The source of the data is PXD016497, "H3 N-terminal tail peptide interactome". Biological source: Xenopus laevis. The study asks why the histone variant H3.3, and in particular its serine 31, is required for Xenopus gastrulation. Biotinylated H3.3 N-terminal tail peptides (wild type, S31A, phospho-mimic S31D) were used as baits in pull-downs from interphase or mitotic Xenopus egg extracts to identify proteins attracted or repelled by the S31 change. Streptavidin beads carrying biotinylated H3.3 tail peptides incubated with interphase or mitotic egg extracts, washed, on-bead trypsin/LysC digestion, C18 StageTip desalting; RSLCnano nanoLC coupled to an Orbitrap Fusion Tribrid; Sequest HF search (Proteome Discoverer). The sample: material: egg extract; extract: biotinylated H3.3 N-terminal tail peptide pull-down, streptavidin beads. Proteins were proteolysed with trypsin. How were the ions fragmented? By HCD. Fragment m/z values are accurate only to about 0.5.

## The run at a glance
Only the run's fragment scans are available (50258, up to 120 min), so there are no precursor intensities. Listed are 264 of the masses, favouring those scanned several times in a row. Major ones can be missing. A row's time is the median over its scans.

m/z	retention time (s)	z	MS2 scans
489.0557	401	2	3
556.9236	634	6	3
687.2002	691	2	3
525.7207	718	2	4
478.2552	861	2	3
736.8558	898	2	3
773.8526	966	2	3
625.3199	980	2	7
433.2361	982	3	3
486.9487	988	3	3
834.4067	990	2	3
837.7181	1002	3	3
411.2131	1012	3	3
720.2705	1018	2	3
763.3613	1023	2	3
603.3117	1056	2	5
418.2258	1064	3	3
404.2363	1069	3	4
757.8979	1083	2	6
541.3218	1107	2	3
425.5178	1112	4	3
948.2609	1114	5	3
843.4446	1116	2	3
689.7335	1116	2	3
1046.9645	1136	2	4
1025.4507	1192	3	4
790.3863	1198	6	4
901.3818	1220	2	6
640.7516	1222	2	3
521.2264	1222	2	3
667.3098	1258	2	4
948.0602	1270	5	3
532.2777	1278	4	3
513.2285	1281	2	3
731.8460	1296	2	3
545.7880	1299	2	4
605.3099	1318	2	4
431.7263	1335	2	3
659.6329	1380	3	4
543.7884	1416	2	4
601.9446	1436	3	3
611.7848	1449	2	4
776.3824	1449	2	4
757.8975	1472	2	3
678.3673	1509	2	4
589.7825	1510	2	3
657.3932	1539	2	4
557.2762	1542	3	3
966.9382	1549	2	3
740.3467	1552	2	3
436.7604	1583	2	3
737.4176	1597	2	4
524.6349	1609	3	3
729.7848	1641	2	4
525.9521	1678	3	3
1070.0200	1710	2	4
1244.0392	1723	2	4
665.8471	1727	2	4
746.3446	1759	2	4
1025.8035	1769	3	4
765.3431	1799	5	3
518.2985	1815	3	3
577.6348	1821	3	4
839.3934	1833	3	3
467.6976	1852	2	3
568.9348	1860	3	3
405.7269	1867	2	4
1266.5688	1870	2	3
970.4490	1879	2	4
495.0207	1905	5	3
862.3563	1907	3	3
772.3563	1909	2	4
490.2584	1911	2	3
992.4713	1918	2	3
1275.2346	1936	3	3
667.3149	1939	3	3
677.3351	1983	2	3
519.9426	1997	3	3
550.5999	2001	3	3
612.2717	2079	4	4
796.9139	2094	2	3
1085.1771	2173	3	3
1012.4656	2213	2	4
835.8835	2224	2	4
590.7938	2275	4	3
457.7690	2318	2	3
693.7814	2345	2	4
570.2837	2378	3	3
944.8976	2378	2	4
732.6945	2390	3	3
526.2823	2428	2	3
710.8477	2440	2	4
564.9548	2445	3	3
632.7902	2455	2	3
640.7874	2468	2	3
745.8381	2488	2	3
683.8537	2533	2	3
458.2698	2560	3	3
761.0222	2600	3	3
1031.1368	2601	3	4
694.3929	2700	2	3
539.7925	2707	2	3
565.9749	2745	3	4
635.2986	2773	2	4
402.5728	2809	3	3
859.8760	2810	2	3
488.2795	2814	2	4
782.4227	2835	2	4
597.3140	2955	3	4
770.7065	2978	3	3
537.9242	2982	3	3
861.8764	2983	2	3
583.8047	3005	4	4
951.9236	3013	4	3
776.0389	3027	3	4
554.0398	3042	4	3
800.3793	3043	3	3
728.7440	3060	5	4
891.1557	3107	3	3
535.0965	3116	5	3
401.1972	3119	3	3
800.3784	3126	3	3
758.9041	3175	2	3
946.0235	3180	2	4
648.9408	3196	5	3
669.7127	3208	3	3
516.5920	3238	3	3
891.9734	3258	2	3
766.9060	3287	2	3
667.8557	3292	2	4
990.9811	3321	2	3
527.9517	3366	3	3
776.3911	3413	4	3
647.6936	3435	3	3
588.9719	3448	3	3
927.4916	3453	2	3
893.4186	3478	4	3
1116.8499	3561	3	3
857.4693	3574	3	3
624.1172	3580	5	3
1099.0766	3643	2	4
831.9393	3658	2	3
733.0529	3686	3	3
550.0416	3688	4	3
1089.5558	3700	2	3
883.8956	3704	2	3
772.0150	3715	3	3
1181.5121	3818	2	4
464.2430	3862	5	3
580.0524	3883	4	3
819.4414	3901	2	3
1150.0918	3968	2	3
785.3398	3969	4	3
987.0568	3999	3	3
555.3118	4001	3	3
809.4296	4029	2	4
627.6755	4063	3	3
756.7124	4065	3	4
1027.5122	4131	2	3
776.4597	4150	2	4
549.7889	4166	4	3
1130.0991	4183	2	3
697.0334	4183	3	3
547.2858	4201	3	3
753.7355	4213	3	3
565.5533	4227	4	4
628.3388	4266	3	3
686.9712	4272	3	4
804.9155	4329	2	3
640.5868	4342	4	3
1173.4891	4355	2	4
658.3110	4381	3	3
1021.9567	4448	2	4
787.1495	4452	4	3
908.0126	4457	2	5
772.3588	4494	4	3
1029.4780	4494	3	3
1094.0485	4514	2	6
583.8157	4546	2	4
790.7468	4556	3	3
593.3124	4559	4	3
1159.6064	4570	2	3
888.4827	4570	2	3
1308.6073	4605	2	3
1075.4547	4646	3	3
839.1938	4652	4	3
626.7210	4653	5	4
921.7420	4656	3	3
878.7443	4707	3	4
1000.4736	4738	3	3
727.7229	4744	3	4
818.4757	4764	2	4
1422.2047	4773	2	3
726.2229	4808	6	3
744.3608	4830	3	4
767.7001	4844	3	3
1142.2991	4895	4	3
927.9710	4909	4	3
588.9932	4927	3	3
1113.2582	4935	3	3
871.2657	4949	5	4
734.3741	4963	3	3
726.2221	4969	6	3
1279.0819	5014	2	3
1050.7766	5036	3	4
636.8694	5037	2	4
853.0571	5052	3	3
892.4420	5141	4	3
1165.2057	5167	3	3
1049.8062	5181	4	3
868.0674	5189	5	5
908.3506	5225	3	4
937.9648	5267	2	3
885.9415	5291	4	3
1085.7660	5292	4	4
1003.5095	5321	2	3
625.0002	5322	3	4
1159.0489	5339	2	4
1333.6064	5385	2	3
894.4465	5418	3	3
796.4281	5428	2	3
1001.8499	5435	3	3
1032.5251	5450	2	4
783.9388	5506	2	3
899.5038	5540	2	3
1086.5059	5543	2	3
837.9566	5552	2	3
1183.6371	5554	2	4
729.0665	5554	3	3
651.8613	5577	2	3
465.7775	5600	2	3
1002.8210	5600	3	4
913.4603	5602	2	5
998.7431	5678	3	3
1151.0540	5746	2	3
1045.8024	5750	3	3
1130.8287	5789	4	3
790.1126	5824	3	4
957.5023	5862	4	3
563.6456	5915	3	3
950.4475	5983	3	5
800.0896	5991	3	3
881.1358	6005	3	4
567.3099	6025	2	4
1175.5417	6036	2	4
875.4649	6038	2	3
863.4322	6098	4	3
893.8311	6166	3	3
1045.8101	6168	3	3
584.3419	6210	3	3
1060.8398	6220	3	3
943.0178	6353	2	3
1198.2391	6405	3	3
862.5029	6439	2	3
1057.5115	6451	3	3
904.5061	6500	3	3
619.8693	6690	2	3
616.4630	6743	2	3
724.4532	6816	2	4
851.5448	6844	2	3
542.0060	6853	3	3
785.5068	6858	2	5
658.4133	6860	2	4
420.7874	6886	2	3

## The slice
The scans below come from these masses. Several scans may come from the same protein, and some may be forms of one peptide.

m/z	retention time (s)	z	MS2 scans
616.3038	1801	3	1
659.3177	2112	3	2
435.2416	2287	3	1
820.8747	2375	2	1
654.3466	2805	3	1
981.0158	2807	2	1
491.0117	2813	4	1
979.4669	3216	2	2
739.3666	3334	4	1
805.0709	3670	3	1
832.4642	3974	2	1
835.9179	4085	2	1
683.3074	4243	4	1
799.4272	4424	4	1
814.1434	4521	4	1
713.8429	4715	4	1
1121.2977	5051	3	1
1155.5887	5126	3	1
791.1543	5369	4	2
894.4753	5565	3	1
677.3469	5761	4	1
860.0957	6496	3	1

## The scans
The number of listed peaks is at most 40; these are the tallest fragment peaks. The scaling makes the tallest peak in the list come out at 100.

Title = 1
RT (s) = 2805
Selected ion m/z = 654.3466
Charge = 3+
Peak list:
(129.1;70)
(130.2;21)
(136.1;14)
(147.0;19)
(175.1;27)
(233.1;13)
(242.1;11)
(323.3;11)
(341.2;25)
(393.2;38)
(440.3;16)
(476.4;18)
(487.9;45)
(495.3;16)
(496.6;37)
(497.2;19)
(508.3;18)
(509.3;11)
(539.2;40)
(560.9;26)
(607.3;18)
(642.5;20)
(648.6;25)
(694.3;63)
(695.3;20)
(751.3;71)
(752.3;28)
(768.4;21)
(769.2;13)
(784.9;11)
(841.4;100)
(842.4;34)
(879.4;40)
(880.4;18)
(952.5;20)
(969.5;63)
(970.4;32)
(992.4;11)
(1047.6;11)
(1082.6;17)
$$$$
Sequence: SPRPTPDKLQFSVDAFR, 0.99
From: Zona pellucida sperm-binding protein 3 (XELAEV_18019354mg, A0A974HUC6)
Peak labels: 841.4 (y(7)), 751.3 (b(7)), 694.3 (y(6)), 969.5 (y(8)), 487.9 (b(9)-18^2), 539.2 (b(5)), 879.4 (b(8)), 393.2 (y(3)), 496.6 (b(9)^2), 842.4 (y(7) iso1), 970.4 (y(8) iso1), 752.3 (b(7) iso1), 175.1 (y(1)), 560.9 (b(10)^2), 341.2 (b(3)), 648.6 (parent-18^3), 952.5 (y(8)-17), 695.3 (y(6) iso1), 508.3 (y(4)), 607.3 (y(5)), 476.4 (y(8)-18^2), 880.4 (b(8) iso1), 1082.6 (y(9)), 440.3 (b(8)^2), 992.4 (b(9)), 784.9 (b(14)^2)

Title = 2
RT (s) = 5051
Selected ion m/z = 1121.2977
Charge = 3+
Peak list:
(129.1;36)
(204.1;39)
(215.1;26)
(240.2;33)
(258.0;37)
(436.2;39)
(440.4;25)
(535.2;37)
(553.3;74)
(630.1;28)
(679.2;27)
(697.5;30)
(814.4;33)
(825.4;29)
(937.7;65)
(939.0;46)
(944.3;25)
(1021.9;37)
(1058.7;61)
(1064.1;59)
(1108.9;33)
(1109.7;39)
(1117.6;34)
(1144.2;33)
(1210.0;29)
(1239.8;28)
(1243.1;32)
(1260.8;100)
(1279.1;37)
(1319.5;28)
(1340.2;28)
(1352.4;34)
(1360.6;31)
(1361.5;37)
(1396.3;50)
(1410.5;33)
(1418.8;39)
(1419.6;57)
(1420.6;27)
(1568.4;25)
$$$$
Sequence: EQLTVASLTTTTQLPASSLPAKTPVPVANLPSK at M+1, 0.50; alternatively EQLTVASLTTTTQ[Deamidated]LPASSLPAKTPVPVANLPSK, 0.35
The 1 Da shift has two readings: isotope or deamidation.
From: Uncharacterized protein son.S isoform X1 (son.S, A0A8J1MCS1)
Peak labels (best match): 553.3 (b(5)-18), 937.7 (y(19)^2), 1396.3 (y(28)^2), 1418.8 (y(14)), 1021.9 (y(10)), 258.0 (b(2)), 129.1 (y(1)-18), 1108.9 (y(22)^2), 1360.6 (y(27)^2), 1210.0 (y(24)^2), 825.4 (y(8))

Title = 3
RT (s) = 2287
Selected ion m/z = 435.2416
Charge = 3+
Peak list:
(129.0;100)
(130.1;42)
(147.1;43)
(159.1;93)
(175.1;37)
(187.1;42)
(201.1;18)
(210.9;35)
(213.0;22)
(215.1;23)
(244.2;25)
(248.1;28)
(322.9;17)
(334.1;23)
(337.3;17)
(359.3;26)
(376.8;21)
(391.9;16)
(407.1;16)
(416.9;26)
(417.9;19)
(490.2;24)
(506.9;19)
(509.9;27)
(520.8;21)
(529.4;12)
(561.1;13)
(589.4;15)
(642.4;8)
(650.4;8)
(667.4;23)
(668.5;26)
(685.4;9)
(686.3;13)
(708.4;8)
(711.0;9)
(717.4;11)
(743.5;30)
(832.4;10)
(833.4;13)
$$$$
Sequence: DAVSVDKVLETK, 0.99
From: Heterogeneous nuclear ribonucleoprotein D-like-B (hnrnpdl-b, Q6NU14)
Peak labels: 129.0 (y(1)-18), 159.1 (a(2)), 147.1 (y(1)), 187.1 (b(2)), 248.1 (y(2)), 509.9 (y(9)^2), 359.3 (y(6)^2), 416.9 (y(7)^2), 490.2 (y(4)), 589.4 (y(5)), 717.4 (y(6)), 832.4 (y(7))

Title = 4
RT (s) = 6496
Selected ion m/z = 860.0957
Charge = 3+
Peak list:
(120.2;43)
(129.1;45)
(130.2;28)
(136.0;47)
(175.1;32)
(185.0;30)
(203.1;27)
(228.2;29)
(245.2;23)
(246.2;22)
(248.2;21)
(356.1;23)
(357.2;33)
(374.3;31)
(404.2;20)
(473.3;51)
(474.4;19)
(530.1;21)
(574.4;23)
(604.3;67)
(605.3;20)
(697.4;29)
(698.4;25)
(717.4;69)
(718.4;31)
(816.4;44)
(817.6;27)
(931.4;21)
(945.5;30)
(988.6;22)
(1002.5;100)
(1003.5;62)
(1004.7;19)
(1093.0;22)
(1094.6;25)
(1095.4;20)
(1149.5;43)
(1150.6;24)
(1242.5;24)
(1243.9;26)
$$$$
Sequence: TTEQDLKDYFSTFGEVIMVQVK, 0.99
From: TAR DNA-binding protein 43 (tardbp.S, A0A8J0TE74)
Peak labels: 1002.5 (y(9) or y(17)^2), 717.4 (y(6)), 604.3 (y(5)), 473.3 (y(4)), 136.0 (immonium Y), 129.1 (y(1)-18), 816.4 (y(7) or b(7)), 120.2 (immonium F), 1149.5 (y(10)), 357.2 (y(3)-17), 175.1 (a(2)), 718.4 (y(6) iso1), 374.3 (y(3)), 945.5 (y(8)), 185.0 (b(2)-18), 228.2 (y(2)-18), 203.1 (b(2)), 1150.6 (y(10) iso1), 356.1 (y(3)-18), 931.4 (b(8) or b(16)^2), 605.3 (y(5) iso1), 474.4 (y(4) iso1)

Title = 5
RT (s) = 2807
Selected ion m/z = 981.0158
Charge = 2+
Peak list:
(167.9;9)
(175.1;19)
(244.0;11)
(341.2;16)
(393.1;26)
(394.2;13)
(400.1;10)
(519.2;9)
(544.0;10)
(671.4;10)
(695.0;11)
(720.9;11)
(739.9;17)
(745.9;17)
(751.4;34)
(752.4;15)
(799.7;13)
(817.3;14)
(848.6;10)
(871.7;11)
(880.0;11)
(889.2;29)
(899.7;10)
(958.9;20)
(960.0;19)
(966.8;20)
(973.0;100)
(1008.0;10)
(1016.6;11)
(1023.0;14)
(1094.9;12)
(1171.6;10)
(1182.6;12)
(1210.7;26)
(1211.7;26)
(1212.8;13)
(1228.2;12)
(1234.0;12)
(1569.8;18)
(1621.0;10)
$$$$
Same neutral mass as scan 1, at another charge and at about the same time. Recurring here: that scan's b(3), b(7), y(1) and y(3).
Sequence: SPRPTPDKLQFSVDAFR, 0.90
From: Zona pellucida sperm-binding protein 3 (XELAEV_18019354mg, A0A974HUC6)
Peak labels: 751.4 (b(7)), 889.2 (y(15)^2), 393.1 (y(3)), 1210.7 (y(10)), 175.1 (y(1)), 341.2 (b(3)), 752.4 (b(7) iso1), 880.0 (y(15)-18^2), 1621.0 (y(14))

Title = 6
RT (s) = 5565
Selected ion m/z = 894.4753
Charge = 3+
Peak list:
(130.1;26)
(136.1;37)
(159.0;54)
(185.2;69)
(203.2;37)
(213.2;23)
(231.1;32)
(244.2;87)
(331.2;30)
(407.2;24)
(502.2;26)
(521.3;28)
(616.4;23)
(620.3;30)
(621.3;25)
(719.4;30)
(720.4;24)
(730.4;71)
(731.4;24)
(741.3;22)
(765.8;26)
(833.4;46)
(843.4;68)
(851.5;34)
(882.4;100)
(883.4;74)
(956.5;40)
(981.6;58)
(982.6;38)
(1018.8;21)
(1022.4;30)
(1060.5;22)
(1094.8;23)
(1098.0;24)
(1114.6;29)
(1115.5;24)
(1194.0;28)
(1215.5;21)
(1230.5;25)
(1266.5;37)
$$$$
Sequence: LVEGILHAPENGWGNLVYVVNYPK, 0.90
From: TAR DNA-binding protein 43 (tardbp.S, A0A8J0TE74)
Peak labels: 882.4 (y(7)), 244.2 (y(2)), 185.2 (a(2)), 981.6 (y(8)), 159.0 (immonium W), 833.4 (b(8)), 982.6 (y(8) iso1), 136.1 (immonium Y), 719.4 (y(6)), 620.3 (y(5)), 521.3 (y(4)), 130.1 (y(1)-17), 1230.5 (b(12)), 407.2 (y(3)), 213.2 (b(2))

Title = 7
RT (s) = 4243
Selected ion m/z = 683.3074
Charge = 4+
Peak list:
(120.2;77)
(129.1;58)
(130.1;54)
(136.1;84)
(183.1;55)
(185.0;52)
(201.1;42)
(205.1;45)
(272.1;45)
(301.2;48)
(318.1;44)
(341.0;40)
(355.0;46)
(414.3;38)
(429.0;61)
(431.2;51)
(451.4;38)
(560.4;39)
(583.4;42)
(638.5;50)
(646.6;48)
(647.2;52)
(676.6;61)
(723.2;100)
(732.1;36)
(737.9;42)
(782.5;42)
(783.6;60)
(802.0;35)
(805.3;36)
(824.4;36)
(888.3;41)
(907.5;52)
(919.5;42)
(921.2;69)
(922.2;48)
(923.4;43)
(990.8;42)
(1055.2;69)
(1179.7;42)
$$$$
Sequence: NGFGFVEFDDHRDADDAVYELNGK, 0.90
From: RRM domain-containing protein (XELAEV_18039959mg, A0A974H8E8)
Peak labels: 723.2 (y(6)), 136.1 (immonium Y), 120.2 (immonium F), 1055.2 (y(18)^2), 431.2 (y(4)), 318.1 (y(3)), 919.5 (b(16)^2), 990.8 (y(17)^2), 560.4 (y(5)), 802.0 (y(14)^2)

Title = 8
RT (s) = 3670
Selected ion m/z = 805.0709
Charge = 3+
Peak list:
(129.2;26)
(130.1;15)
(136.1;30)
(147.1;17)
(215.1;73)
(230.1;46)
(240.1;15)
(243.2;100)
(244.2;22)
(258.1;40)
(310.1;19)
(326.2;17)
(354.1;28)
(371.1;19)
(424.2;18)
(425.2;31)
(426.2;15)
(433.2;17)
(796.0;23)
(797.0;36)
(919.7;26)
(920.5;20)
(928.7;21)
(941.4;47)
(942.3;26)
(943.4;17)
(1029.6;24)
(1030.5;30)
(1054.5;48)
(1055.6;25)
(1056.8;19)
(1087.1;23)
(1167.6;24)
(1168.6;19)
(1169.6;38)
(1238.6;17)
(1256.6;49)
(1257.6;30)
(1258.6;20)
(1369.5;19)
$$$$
Sequence: LEITTQETQISSYEDELSKAK, 0.90
From: Epidermal growth factor receptor substrate 15 (XELAEV_18023167mg, A0A974HPG0)
Peak labels: 243.2 (b(2)), 215.1 (a(2)), 1256.6 (y(11)), 1169.6 (y(10)), 1257.6 (y(11) iso1), 136.1 (immonium Y), 919.7 (y(8) or y(16)-18^2), 129.2 (y(1)-18), 1029.6 (y(18)^2), 928.7 (y(16)^2), 1369.5 (y(12)), 433.2 (y(4)), 1238.6 (y(11)-18), 147.1 (y(1))

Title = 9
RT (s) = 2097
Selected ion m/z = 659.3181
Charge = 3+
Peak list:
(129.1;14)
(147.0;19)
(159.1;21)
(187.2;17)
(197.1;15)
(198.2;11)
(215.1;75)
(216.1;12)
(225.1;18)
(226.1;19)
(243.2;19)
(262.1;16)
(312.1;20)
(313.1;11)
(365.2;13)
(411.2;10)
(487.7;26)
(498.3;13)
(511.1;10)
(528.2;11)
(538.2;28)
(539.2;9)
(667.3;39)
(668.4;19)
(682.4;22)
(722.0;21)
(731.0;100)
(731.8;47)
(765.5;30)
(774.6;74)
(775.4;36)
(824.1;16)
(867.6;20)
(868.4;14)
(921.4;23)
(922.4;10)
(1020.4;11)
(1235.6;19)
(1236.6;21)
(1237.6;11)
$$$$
Sequence: Q[Deamidated]LSVSPQNTVGVRCDEDK, 0.90
From: Zona pellucida sperm-binding protein 3 (XELAEV_18019354mg, A0A974HUC6)
Peak labels: 731.0 (y(13)^2), 215.1 (a(2)), 774.6 (y(14)^2), 765.5 (y(6)), 487.7 (y(13)^3), 921.4 (y(8)), 682.4 (y(12)^2), 722.0 (y(13)-18^2), 867.6 (y(16)^2), 312.1 (b(3)-18), 147.0 (y(1)), 226.1 (b(2)-17), 243.2 (b(2)), 1235.6 (y(11)), 225.1 (b(2)-18), 262.1 (y(2)), 824.1 (y(15)^2), 129.1 (y(1)-18), 498.3 (b(5)-18), 528.2 (b(10)^2), 1020.4 (y(9)), 411.2 (b(4)-18), 511.1 (y(9)^2), 922.4 (y(8) iso1)

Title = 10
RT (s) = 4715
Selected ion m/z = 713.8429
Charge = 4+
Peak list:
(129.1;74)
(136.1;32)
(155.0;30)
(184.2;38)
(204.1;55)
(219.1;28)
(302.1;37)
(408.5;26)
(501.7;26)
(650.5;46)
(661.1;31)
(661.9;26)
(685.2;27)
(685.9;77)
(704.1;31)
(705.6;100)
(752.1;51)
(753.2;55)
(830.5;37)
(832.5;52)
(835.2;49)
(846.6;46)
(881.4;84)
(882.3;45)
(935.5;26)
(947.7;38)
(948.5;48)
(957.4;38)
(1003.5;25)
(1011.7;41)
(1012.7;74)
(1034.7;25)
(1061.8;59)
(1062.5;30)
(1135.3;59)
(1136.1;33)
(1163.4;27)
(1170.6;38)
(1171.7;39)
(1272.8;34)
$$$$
Sequence: NPPGFAFVEFEDTRDAEDAVRGLDGK, 0.90
From: Serine/arginine-rich splicing factor 7 S homeolog isoform X1 (srsf7.S, A0A8J0VAG7)
Peak labels: 881.4 (y(24)^3), 129.1 (y(1)-18), 1061.8 (y(19)^2), 1135.3 (y(20)^2), 204.1 (y(2)), 752.1 (y(14)^2), 1011.7 (y(18)^2), 184.2 (a(2)), 1170.6 (y(21)^2), 947.7 (y(17)^2), 830.5 (b(8)), 1272.8 (y(23)^2), 501.7 (y(14)^3), 408.5 (y(8)^2)

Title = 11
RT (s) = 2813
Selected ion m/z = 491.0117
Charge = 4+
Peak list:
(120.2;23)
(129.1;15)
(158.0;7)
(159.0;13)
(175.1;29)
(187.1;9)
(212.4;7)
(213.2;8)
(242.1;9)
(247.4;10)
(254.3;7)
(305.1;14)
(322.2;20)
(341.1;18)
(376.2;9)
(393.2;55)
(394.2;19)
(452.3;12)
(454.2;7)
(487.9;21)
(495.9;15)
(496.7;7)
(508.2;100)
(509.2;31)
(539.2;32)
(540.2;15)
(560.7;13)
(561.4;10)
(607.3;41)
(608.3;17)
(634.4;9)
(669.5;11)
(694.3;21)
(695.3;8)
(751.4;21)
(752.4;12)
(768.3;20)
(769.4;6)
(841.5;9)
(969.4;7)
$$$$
The same neutral mass as scan 1, in a different charge state and at about the same time. Shared peaks include scan 1's b(10)^2, y(1), y(3), y(4), y(5), y(6), y(7) and y(8).
Sequence: SPRPTPDKLQFSVDAFR, 0.99
From: Zona pellucida sperm-binding protein 3 (XELAEV_18019354mg, A0A974HUC6)
Peak labels: 508.2 (y(4)), 393.2 (y(3)), 607.3 (y(5)), 539.2 (b(5)), 509.2 (y(4) iso1), 175.1 (y(1)), 751.4 (b(7)), 694.3 (y(6)), 487.9 (b(9)-18^2), 322.2 (y(2)), 394.2 (y(3) iso1), 341.1 (b(3)), 608.3 (y(5) iso1), 540.2 (b(5) iso1), 305.1 (y(2)-17), 560.7 (b(10)^2), 752.4 (b(7) iso1), 452.3 (b(12)^3), 634.4 (b(11)^2), 841.5 (y(7)), 376.2 (b(7)^2 or y(3)-17), 695.3 (y(6) iso1), 969.4 (y(8)), 158.0 (y(1)-17)

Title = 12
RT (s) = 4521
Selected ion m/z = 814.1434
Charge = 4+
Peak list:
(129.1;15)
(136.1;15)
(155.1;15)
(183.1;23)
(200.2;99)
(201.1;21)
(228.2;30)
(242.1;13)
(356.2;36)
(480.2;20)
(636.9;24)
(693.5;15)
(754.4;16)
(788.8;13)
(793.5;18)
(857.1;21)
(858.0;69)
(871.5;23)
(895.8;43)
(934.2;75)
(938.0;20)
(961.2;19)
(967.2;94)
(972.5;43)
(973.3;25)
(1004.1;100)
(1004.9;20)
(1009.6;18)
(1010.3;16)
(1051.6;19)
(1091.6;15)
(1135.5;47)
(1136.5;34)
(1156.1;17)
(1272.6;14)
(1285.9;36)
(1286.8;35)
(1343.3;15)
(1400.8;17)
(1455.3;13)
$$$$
Sequence: NLQVDNPYEINRAPDELHYTYLDTFGR, 0.90
From: Dolichyl-diphosphooligosaccharide--protein glycosyltransferase subunit 1 (rpn1.L, Q7ZXV2)
Peak labels: 200.2 (a(2)), 967.2 (y(24)^3), 934.2 (y(23)^3), 1135.5 (y(9)), 972.5 (y(8)), 895.8 (y(22)^3), 1285.9 (y(21)^2), 356.2 (b(3)), 1136.5 (y(9) iso1), 228.2 (b(2)), 973.3 (y(8) iso1), 636.9 (y(10)^2), 871.5 (y(7)), 480.2 (y(4)), 1009.6 (y(25)^3), 1156.1 (y(19)^2), 136.1 (immonium Y), 693.5 (y(11)^2), 1272.6 (y(10))

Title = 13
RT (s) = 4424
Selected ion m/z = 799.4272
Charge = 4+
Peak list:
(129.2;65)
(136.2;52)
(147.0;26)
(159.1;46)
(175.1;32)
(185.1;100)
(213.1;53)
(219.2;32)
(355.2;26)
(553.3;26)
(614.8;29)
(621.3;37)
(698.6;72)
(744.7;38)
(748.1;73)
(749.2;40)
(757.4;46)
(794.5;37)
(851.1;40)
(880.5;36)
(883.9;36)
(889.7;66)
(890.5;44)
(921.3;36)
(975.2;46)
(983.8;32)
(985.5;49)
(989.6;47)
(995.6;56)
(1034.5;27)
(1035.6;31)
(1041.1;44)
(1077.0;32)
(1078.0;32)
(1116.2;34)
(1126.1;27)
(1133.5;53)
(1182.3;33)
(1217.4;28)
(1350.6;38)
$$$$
Compared with scan 6, the neutral mass is about 513.28 Da heavier. The peaks in common include that scan's b(2). Moved by the same mass: that scan's y(2) to 757.4 (y(6) here), y(4) to 1034.5 (y(8) here), y(5) to 1133.5 (y(9) here).
Sequence: LVEGILHAPENGWGNLVYVVNYPKDNKR, 0.90
From: TAR DNA-binding protein 43 (tardbp.S, A0A8J0TE74)
Peak labels: 185.1 (a(2)), 748.1 (y(12)^2), 698.6 (y(11)^2), 1133.5 (y(9)), 213.1 (b(2)), 136.2 (immonium Y), 757.4 (y(6)), 159.1 (immonium W), 851.1 (b(16)^2), 794.5 (b(15)^2), 175.1 (y(1)), 1217.4 (y(21)^2), 1034.5 (y(8))

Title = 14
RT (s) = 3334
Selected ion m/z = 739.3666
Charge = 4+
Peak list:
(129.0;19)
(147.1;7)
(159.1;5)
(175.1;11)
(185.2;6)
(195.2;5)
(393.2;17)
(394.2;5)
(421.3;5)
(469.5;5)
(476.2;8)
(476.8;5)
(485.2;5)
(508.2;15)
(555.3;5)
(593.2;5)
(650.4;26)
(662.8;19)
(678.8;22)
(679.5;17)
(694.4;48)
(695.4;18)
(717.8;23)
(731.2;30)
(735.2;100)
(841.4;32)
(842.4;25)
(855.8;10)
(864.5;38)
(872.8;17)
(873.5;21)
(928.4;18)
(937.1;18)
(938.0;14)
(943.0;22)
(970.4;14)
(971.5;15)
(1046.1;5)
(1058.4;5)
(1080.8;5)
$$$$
Against scan 1, this peptide measures about 993.42 Da heavier. Shared peaks include that scan's y(1), y(3), y(4), y(6) and y(7). Moved by the same mass, divided by the ion's charge: that scan's b(8)^2 to 937.1 (b(17)^2 here).
Sequence: QDDSSSAFRSPRPTPDKLQFSVDAFR, 0.90
From: Zona pellucida sperm-binding protein 3 (XELAEV_18019354mg, A0A974HUC6)
Peak labels: 735.2 (parent-18^4), 694.4 (y(6)), 841.4 (y(7)), 943.0 (y(25)^3), 662.8 (b(18)^3), 695.4 (y(6) iso1), 937.1 (b(17)^2), 393.2 (y(3)), 508.2 (y(4)), 175.1 (y(1)), 485.2 (y(8)^2), 394.2 (y(3) iso1), 593.2 (y(15)^3), 421.3 (y(7)^2)

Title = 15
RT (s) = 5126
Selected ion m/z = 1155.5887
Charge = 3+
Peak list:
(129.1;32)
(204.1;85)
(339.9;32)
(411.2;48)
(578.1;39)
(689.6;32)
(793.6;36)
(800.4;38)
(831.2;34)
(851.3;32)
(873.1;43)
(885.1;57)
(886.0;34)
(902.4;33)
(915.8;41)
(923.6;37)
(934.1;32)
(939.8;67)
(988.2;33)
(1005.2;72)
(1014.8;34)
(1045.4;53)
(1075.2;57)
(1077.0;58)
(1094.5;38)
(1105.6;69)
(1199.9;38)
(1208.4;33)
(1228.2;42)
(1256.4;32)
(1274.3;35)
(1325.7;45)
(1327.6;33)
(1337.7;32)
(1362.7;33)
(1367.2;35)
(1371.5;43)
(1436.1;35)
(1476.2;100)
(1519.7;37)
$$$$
Sequence: no peptide assigned

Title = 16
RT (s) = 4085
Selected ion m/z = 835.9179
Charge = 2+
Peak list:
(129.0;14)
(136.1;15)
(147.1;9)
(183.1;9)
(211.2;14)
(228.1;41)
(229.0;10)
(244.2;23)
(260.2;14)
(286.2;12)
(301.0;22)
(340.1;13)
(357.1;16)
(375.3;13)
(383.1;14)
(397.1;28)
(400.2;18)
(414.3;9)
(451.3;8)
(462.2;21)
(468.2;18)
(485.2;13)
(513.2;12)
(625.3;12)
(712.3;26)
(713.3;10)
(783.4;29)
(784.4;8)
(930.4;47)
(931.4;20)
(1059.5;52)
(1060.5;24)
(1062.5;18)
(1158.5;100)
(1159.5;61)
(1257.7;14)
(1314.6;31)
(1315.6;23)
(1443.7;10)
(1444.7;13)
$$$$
Sequence: LNEGVVEFASYSDLK, 0.99
From: a variant or close relative of RRM domain-containing protein (XELAEV_18039959mg, A0A974H8E8)
Peak labels: 1158.5 (y(10)), 1159.5 (y(10) iso1), 1059.5 (y(9)), 930.4 (y(8)), 228.1 (b(2)), 1314.6 (y(12)), 783.4 (y(7)), 397.1 (b(4)-17), 712.3 (y(6)), 1060.5 (y(9) iso1), 1315.6 (y(12) iso1), 462.2 (y(4)), 931.4 (y(8) iso1), 357.1 (b(3)), 136.1 (immonium Y), 211.2 (b(2)-17), 260.2 (y(2)), 383.1 (y(7)-18^2), 1257.7 (y(11)), 485.2 (a(5)), 340.1 (b(3)-17), 375.3 (y(3)), 513.2 (b(5)), 625.3 (y(5)), 1443.7 (y(13)), 713.3 (y(6) iso1), 414.3 (b(4)), 147.1 (y(1)), 784.4 (y(7) iso1)

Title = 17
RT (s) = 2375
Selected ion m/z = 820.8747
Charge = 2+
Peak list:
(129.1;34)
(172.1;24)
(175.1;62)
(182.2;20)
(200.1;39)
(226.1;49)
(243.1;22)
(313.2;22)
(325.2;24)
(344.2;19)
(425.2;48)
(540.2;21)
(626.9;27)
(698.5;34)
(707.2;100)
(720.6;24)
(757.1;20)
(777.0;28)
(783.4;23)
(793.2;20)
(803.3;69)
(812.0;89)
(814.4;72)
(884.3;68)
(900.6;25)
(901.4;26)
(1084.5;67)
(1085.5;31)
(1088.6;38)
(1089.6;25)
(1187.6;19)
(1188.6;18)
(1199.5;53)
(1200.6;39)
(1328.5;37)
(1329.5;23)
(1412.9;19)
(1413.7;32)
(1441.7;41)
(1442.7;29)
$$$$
Sequence: QALEDSLTNEDYSR, 0.99
From: Condensin complex subunit 3 (ncapg, Q9YHB5)
Peak labels: 812.0 (parent-18^2), 884.3 (y(7)), 1084.5 (y(9)), 175.1 (y(1)), 1199.5 (y(10)), 425.2 (y(3)), 1441.7 (y(12)), 1200.6 (y(10) iso1), 200.1 (b(2)), 1328.5 (y(11)), 1085.5 (y(9) iso1), 1442.7 (y(12) iso1), 172.1 (a(2)), 1329.5 (y(11) iso1), 783.4 (y(6)), 313.2 (b(3)), 540.2 (y(4) or b(5)-17), 182.2 (b(2)-18), 757.1 (y(13)^2)

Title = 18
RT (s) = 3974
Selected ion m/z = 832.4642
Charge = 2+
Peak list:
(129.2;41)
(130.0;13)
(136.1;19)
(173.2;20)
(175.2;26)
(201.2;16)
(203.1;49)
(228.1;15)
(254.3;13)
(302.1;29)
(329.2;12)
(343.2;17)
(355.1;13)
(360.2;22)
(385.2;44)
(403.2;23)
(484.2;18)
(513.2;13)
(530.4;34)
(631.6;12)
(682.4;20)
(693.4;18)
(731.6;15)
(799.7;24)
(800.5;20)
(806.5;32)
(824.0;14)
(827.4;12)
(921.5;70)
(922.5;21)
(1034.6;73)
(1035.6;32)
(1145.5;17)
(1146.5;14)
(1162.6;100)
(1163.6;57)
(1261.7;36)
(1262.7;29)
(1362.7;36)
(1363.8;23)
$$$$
Sequence: MAVTVQLDLYGIGKR, 0.99
From: Zona pellucida sperm-binding protein 3 (XELAEV_18019354mg, A0A974HUC6)
Peak labels: 1162.6 (y(10)), 1034.6 (y(9)), 921.5 (y(8)), 1163.6 (y(10) iso1), 203.1 (b(2)), 385.2 (b(4)-18), 1261.7 (y(11)), 1362.7 (y(12)), 530.4 (y(5)), 1035.6 (y(9) iso1), 806.5 (y(7)), 1262.7 (y(11) iso1), 302.1 (b(3)), 175.2 (y(1) or a(2)), 403.2 (b(4)), 1363.8 (y(12) iso1), 360.2 (y(3)), 922.5 (y(8) iso1), 136.1 (immonium Y), 693.4 (y(6)), 484.2 (b(5)-18), 343.2 (y(3)-17), 1145.5 (y(10)-17), 731.6 (y(13)^2), 1146.5 (y(10)-17 iso1), 513.2 (y(5)-17), 631.6 (y(11)^2)

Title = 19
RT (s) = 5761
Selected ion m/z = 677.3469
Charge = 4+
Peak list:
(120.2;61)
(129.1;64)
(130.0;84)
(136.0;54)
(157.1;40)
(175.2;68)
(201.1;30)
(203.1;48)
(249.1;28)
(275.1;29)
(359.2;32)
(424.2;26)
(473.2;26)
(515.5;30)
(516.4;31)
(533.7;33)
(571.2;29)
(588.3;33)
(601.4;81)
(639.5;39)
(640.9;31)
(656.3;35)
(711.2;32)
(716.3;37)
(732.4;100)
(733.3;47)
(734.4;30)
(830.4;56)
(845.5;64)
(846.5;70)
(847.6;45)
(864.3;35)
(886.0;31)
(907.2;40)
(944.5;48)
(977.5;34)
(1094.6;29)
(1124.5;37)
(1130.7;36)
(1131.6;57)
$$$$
Relative to scan 4, the neutral mass is about 128.09 Da heavier. The peaks in common include scan 4's b(2). Moved by the same mass: scan 4's y(4) to 601.4 (y(5) here), y(5) to 732.4 (y(6) here), y(6) to 845.5 (y(7) here).
Sequence: TTEQDLKDYFSTFGEVIMVQVKK, 0.99
From: TAR DNA-binding protein 43 (tardbp.S, A0A8J0TE74)
Peak labels: 732.4 (y(6)), 601.4 (y(5)), 175.2 (a(2)), 129.1 (y(1)-18), 845.5 (y(7)), 120.2 (immonium F), 136.0 (immonium Y), 203.1 (b(2)), 944.5 (y(8)), 639.5 (y(11)^2), 1124.5 (y(19)^2), 1130.7 (y(10)), 275.1 (y(2)), 1094.6 (b(9)), 473.2 (y(8)^2)

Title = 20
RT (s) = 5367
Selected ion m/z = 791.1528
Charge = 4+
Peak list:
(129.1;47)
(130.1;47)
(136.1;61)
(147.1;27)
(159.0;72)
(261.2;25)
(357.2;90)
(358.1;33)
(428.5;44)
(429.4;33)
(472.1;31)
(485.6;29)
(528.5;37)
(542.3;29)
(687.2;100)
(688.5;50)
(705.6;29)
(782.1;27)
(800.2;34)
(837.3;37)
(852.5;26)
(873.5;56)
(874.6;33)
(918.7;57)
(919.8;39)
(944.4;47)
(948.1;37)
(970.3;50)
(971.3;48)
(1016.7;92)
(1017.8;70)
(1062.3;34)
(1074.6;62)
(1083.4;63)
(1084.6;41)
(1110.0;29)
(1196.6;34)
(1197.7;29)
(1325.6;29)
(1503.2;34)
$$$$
Sequence: LGNPTRSEDLIEYGPFKDIAAWSQDPLK at M+1, 0.75
From: Dolichyl-diphosphooligosaccharide--protein glycosyltransferase subunit 1 (rpn1.L, Q7ZXV2), if the peptide is right
Peak labels: 687.2 (y(6)), 1016.7 (y(27)^3 or b(18)^2), 357.2 (y(3)), 159.0 (immonium W), 1083.4 (b(10)), 136.1 (immonium Y), 918.7 (y(16)^2), 873.5 (y(7)), 970.3 (b(9)), 129.1 (y(1)-18), 944.4 (y(8)), 428.5 (b(8)^2), 837.3 (y(15)^2 or b(8)-18), 1196.6 (b(11)), 874.6 (y(7) iso1), 472.1 (y(4)), 1197.7 (b(11) iso1), 1325.6 (b(12)), 485.6 (b(9)^2), 542.3 (b(10)^2), 147.1 (y(1))

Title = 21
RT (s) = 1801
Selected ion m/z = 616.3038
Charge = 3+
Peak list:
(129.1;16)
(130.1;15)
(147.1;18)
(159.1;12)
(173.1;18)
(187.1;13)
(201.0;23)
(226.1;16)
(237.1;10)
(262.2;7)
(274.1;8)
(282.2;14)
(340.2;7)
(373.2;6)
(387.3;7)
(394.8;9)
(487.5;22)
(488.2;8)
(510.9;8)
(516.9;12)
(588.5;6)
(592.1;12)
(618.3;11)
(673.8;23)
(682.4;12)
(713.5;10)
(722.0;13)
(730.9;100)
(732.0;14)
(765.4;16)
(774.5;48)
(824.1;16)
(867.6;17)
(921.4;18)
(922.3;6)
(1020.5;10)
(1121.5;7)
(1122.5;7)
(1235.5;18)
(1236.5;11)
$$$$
Relative to scan 9, the neutral mass is about 129.04 Da lighter. Shared peaks include that scan's y(9)^2, y(11), y(12)^2, y(13)^2, y(13)^3, y(14)^2, y(15)^2 and y(16)^2.
Sequence: LSVSPQNTVGVRCDEDK, 0.99
From: Zona pellucida sperm-binding protein 3 (XELAEV_18019354mg, A0A974HUC6)
Peak labels: 730.9 (y(13)^2), 774.5 (y(14)^2), 201.0 (b(2)), 673.8 (y(12)-17^2 or y(12)-18^2), 487.5 (y(13)^3), 147.1 (y(1)), 1235.5 (y(11)), 921.4 (y(8)), 173.1 (a(2)), 867.6 (y(16)^2), 129.1 (y(1)-18), 824.1 (y(15)^2), 765.4 (y(6) or y(14)-18^2), 282.2 (b(3)-18), 722.0 (y(13)-18^2), 682.4 (y(12)^2), 516.9 (y(14)^3), 618.3 (y(11)^2), 1236.5 (y(11) iso1), 1020.5 (y(9)), 510.9 (y(9)^2), 488.2 (y(4)-18), 262.2 (y(2)), 387.3 (b(4)), 1121.5 (y(10)), 373.2 (y(3)-18), 922.3 (y(8) iso1)

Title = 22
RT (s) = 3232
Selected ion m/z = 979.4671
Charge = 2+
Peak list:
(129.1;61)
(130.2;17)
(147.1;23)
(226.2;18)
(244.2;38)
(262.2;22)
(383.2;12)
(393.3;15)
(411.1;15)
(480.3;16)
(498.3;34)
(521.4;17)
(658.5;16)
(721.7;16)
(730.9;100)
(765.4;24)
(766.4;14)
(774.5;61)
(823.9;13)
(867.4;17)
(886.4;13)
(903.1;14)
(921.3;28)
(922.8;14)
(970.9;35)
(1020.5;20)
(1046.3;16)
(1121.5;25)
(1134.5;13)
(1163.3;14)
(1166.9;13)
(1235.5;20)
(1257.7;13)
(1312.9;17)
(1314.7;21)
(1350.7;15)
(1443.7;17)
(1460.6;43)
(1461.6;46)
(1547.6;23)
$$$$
Against scan 9, the neutral mass is about 18.01 Da lighter. Recurring here: that scan's y(2), y(8), y(9), y(11), y(13)^2, y(14)^2, y(15)^2 and y(16)^2.
Sequence: [Gln->pyro-Glu]-QLSVSPQNTVGVRCDEDK, 0.99
From: Zona pellucida sperm-binding protein 3 (XELAEV_18019354mg, A0A974HUC6)
Peak labels: 730.9 (y(13)^2), 129.1 (y(1)-18), 774.5 (y(14)^2), 1461.6 (y(13) iso1), 1460.6 (y(13)), 244.2 (y(2)-18), 970.9 (parent-18^2), 498.3 (b(5)), 921.3 (y(8)), 1121.5 (y(10)), 765.4 (y(6) or y(14)-18^2), 147.1 (y(1)), 1547.6 (y(14)), 262.2 (y(2)), 1235.5 (y(11)), 1020.5 (y(9)), 1443.7 (y(13)-17), 867.4 (y(16)^2), 480.3 (b(5)-18), 411.1 (b(4)), 393.3 (b(4)-18), 823.9 (y(15)^2), 383.2 (a(4))

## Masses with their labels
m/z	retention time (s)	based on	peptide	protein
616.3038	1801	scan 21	LSVSPQNTVGVRCDEDK	Zona pellucida sperm-binding protein 3 (A0A974HUC6)
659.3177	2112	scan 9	Q[Deamidated]LSVSPQNTVGVRCDEDK	Zona pellucida sperm-binding protein 3 (A0A974HUC6)
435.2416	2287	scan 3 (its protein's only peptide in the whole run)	DAVSVDKVLETK	hnrnpdl-b (rests on one peptide)
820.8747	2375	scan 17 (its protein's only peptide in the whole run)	QALEDSLTNEDYSR	ncapg (rests on one peptide)
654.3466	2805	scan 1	SPRPTPDKLQFSVDAFR	Zona pellucida sperm-binding protein 3 (A0A974HUC6)
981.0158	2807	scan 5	SPRPTPDKLQFSVDAFR	Zona pellucida sperm-binding protein 3 (A0A974HUC6)
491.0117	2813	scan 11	SPRPTPDKLQFSVDAFR	Zona pellucida sperm-binding protein 3 (A0A974HUC6)
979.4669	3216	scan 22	[Gln->pyro-Glu]-QLSVSPQNTVGVRCDEDK	Zona pellucida sperm-binding protein 3 (A0A974HUC6)
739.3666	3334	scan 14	QDDSSSAFRSPRPTPDKLQFSVDAFR	Zona pellucida sperm-binding protein 3 (A0A974HUC6)
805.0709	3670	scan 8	LEITTQETQISSYEDELSKAK	Epidermal growth factor receptor substrate 15 (A0A974HPG0)
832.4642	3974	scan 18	MAVTVQLDLYGIGKR	Zona pellucida sperm-binding protein 3 (A0A974HUC6)
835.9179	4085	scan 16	LNEGVVEFASYSDLK	a variant or close relative of RRM domain-containing protein (A0A974H8E8)
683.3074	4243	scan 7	NGFGFVEFDDHRDADDAVYELNGK	RRM domain-containing protein (A0A974H8E8)
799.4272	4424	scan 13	LVEGILHAPENGWGNLVYVVNYPKDNKR	tardbp.S
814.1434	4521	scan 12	NLQVDNPYEINRAPDELHYTYLDTFGR	rpn1.L
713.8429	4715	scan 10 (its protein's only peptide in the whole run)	NPPGFAFVEFEDTRDAEDAVRGLDGK	srsf7.S (rests on one peptide)
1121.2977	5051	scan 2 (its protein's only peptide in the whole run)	EQLTVASLTTTTQLPASSLPAKTPVPVANLPSK at M+1 (uncertain)	son.S (rests on one peptide)
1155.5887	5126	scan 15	unlabelled	-
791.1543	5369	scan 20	LGNPTRSEDLIEYGPFKDIAAWSQDPLK at M+1 (uncertain)	rpn1.L, if the peptide is right
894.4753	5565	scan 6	LVEGILHAPENGWGNLVYVVNYPK	tardbp.S
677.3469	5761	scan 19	TTEQDLKDYFSTFGEVIMVQVKK	tardbp.S
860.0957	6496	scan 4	TTEQDLKDYFSTFGEVIMVQVK	tardbp.S

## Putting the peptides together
- Scans 1, 5, 9, 11, 14, 18, 21 and 22: 5 peptides of Zona pellucida sperm-binding protein 3 (XELAEV_18019354mg, A0A974HUC6). These scans cover residues 62-94 and 272-297 of its 462 residues.
- Scans 4, 6, 13 and 19: 4 peptides of TAR DNA-binding protein 43 (tardbp.S, A0A8J0TE74). These scans cover residues 61-88 and 120-142 of its 413 residues.
- Scans 7 and 16: 2 peptides of RRM domain-containing protein (XELAEV_18039959mg, A0A974H8E8) or of its close relatives.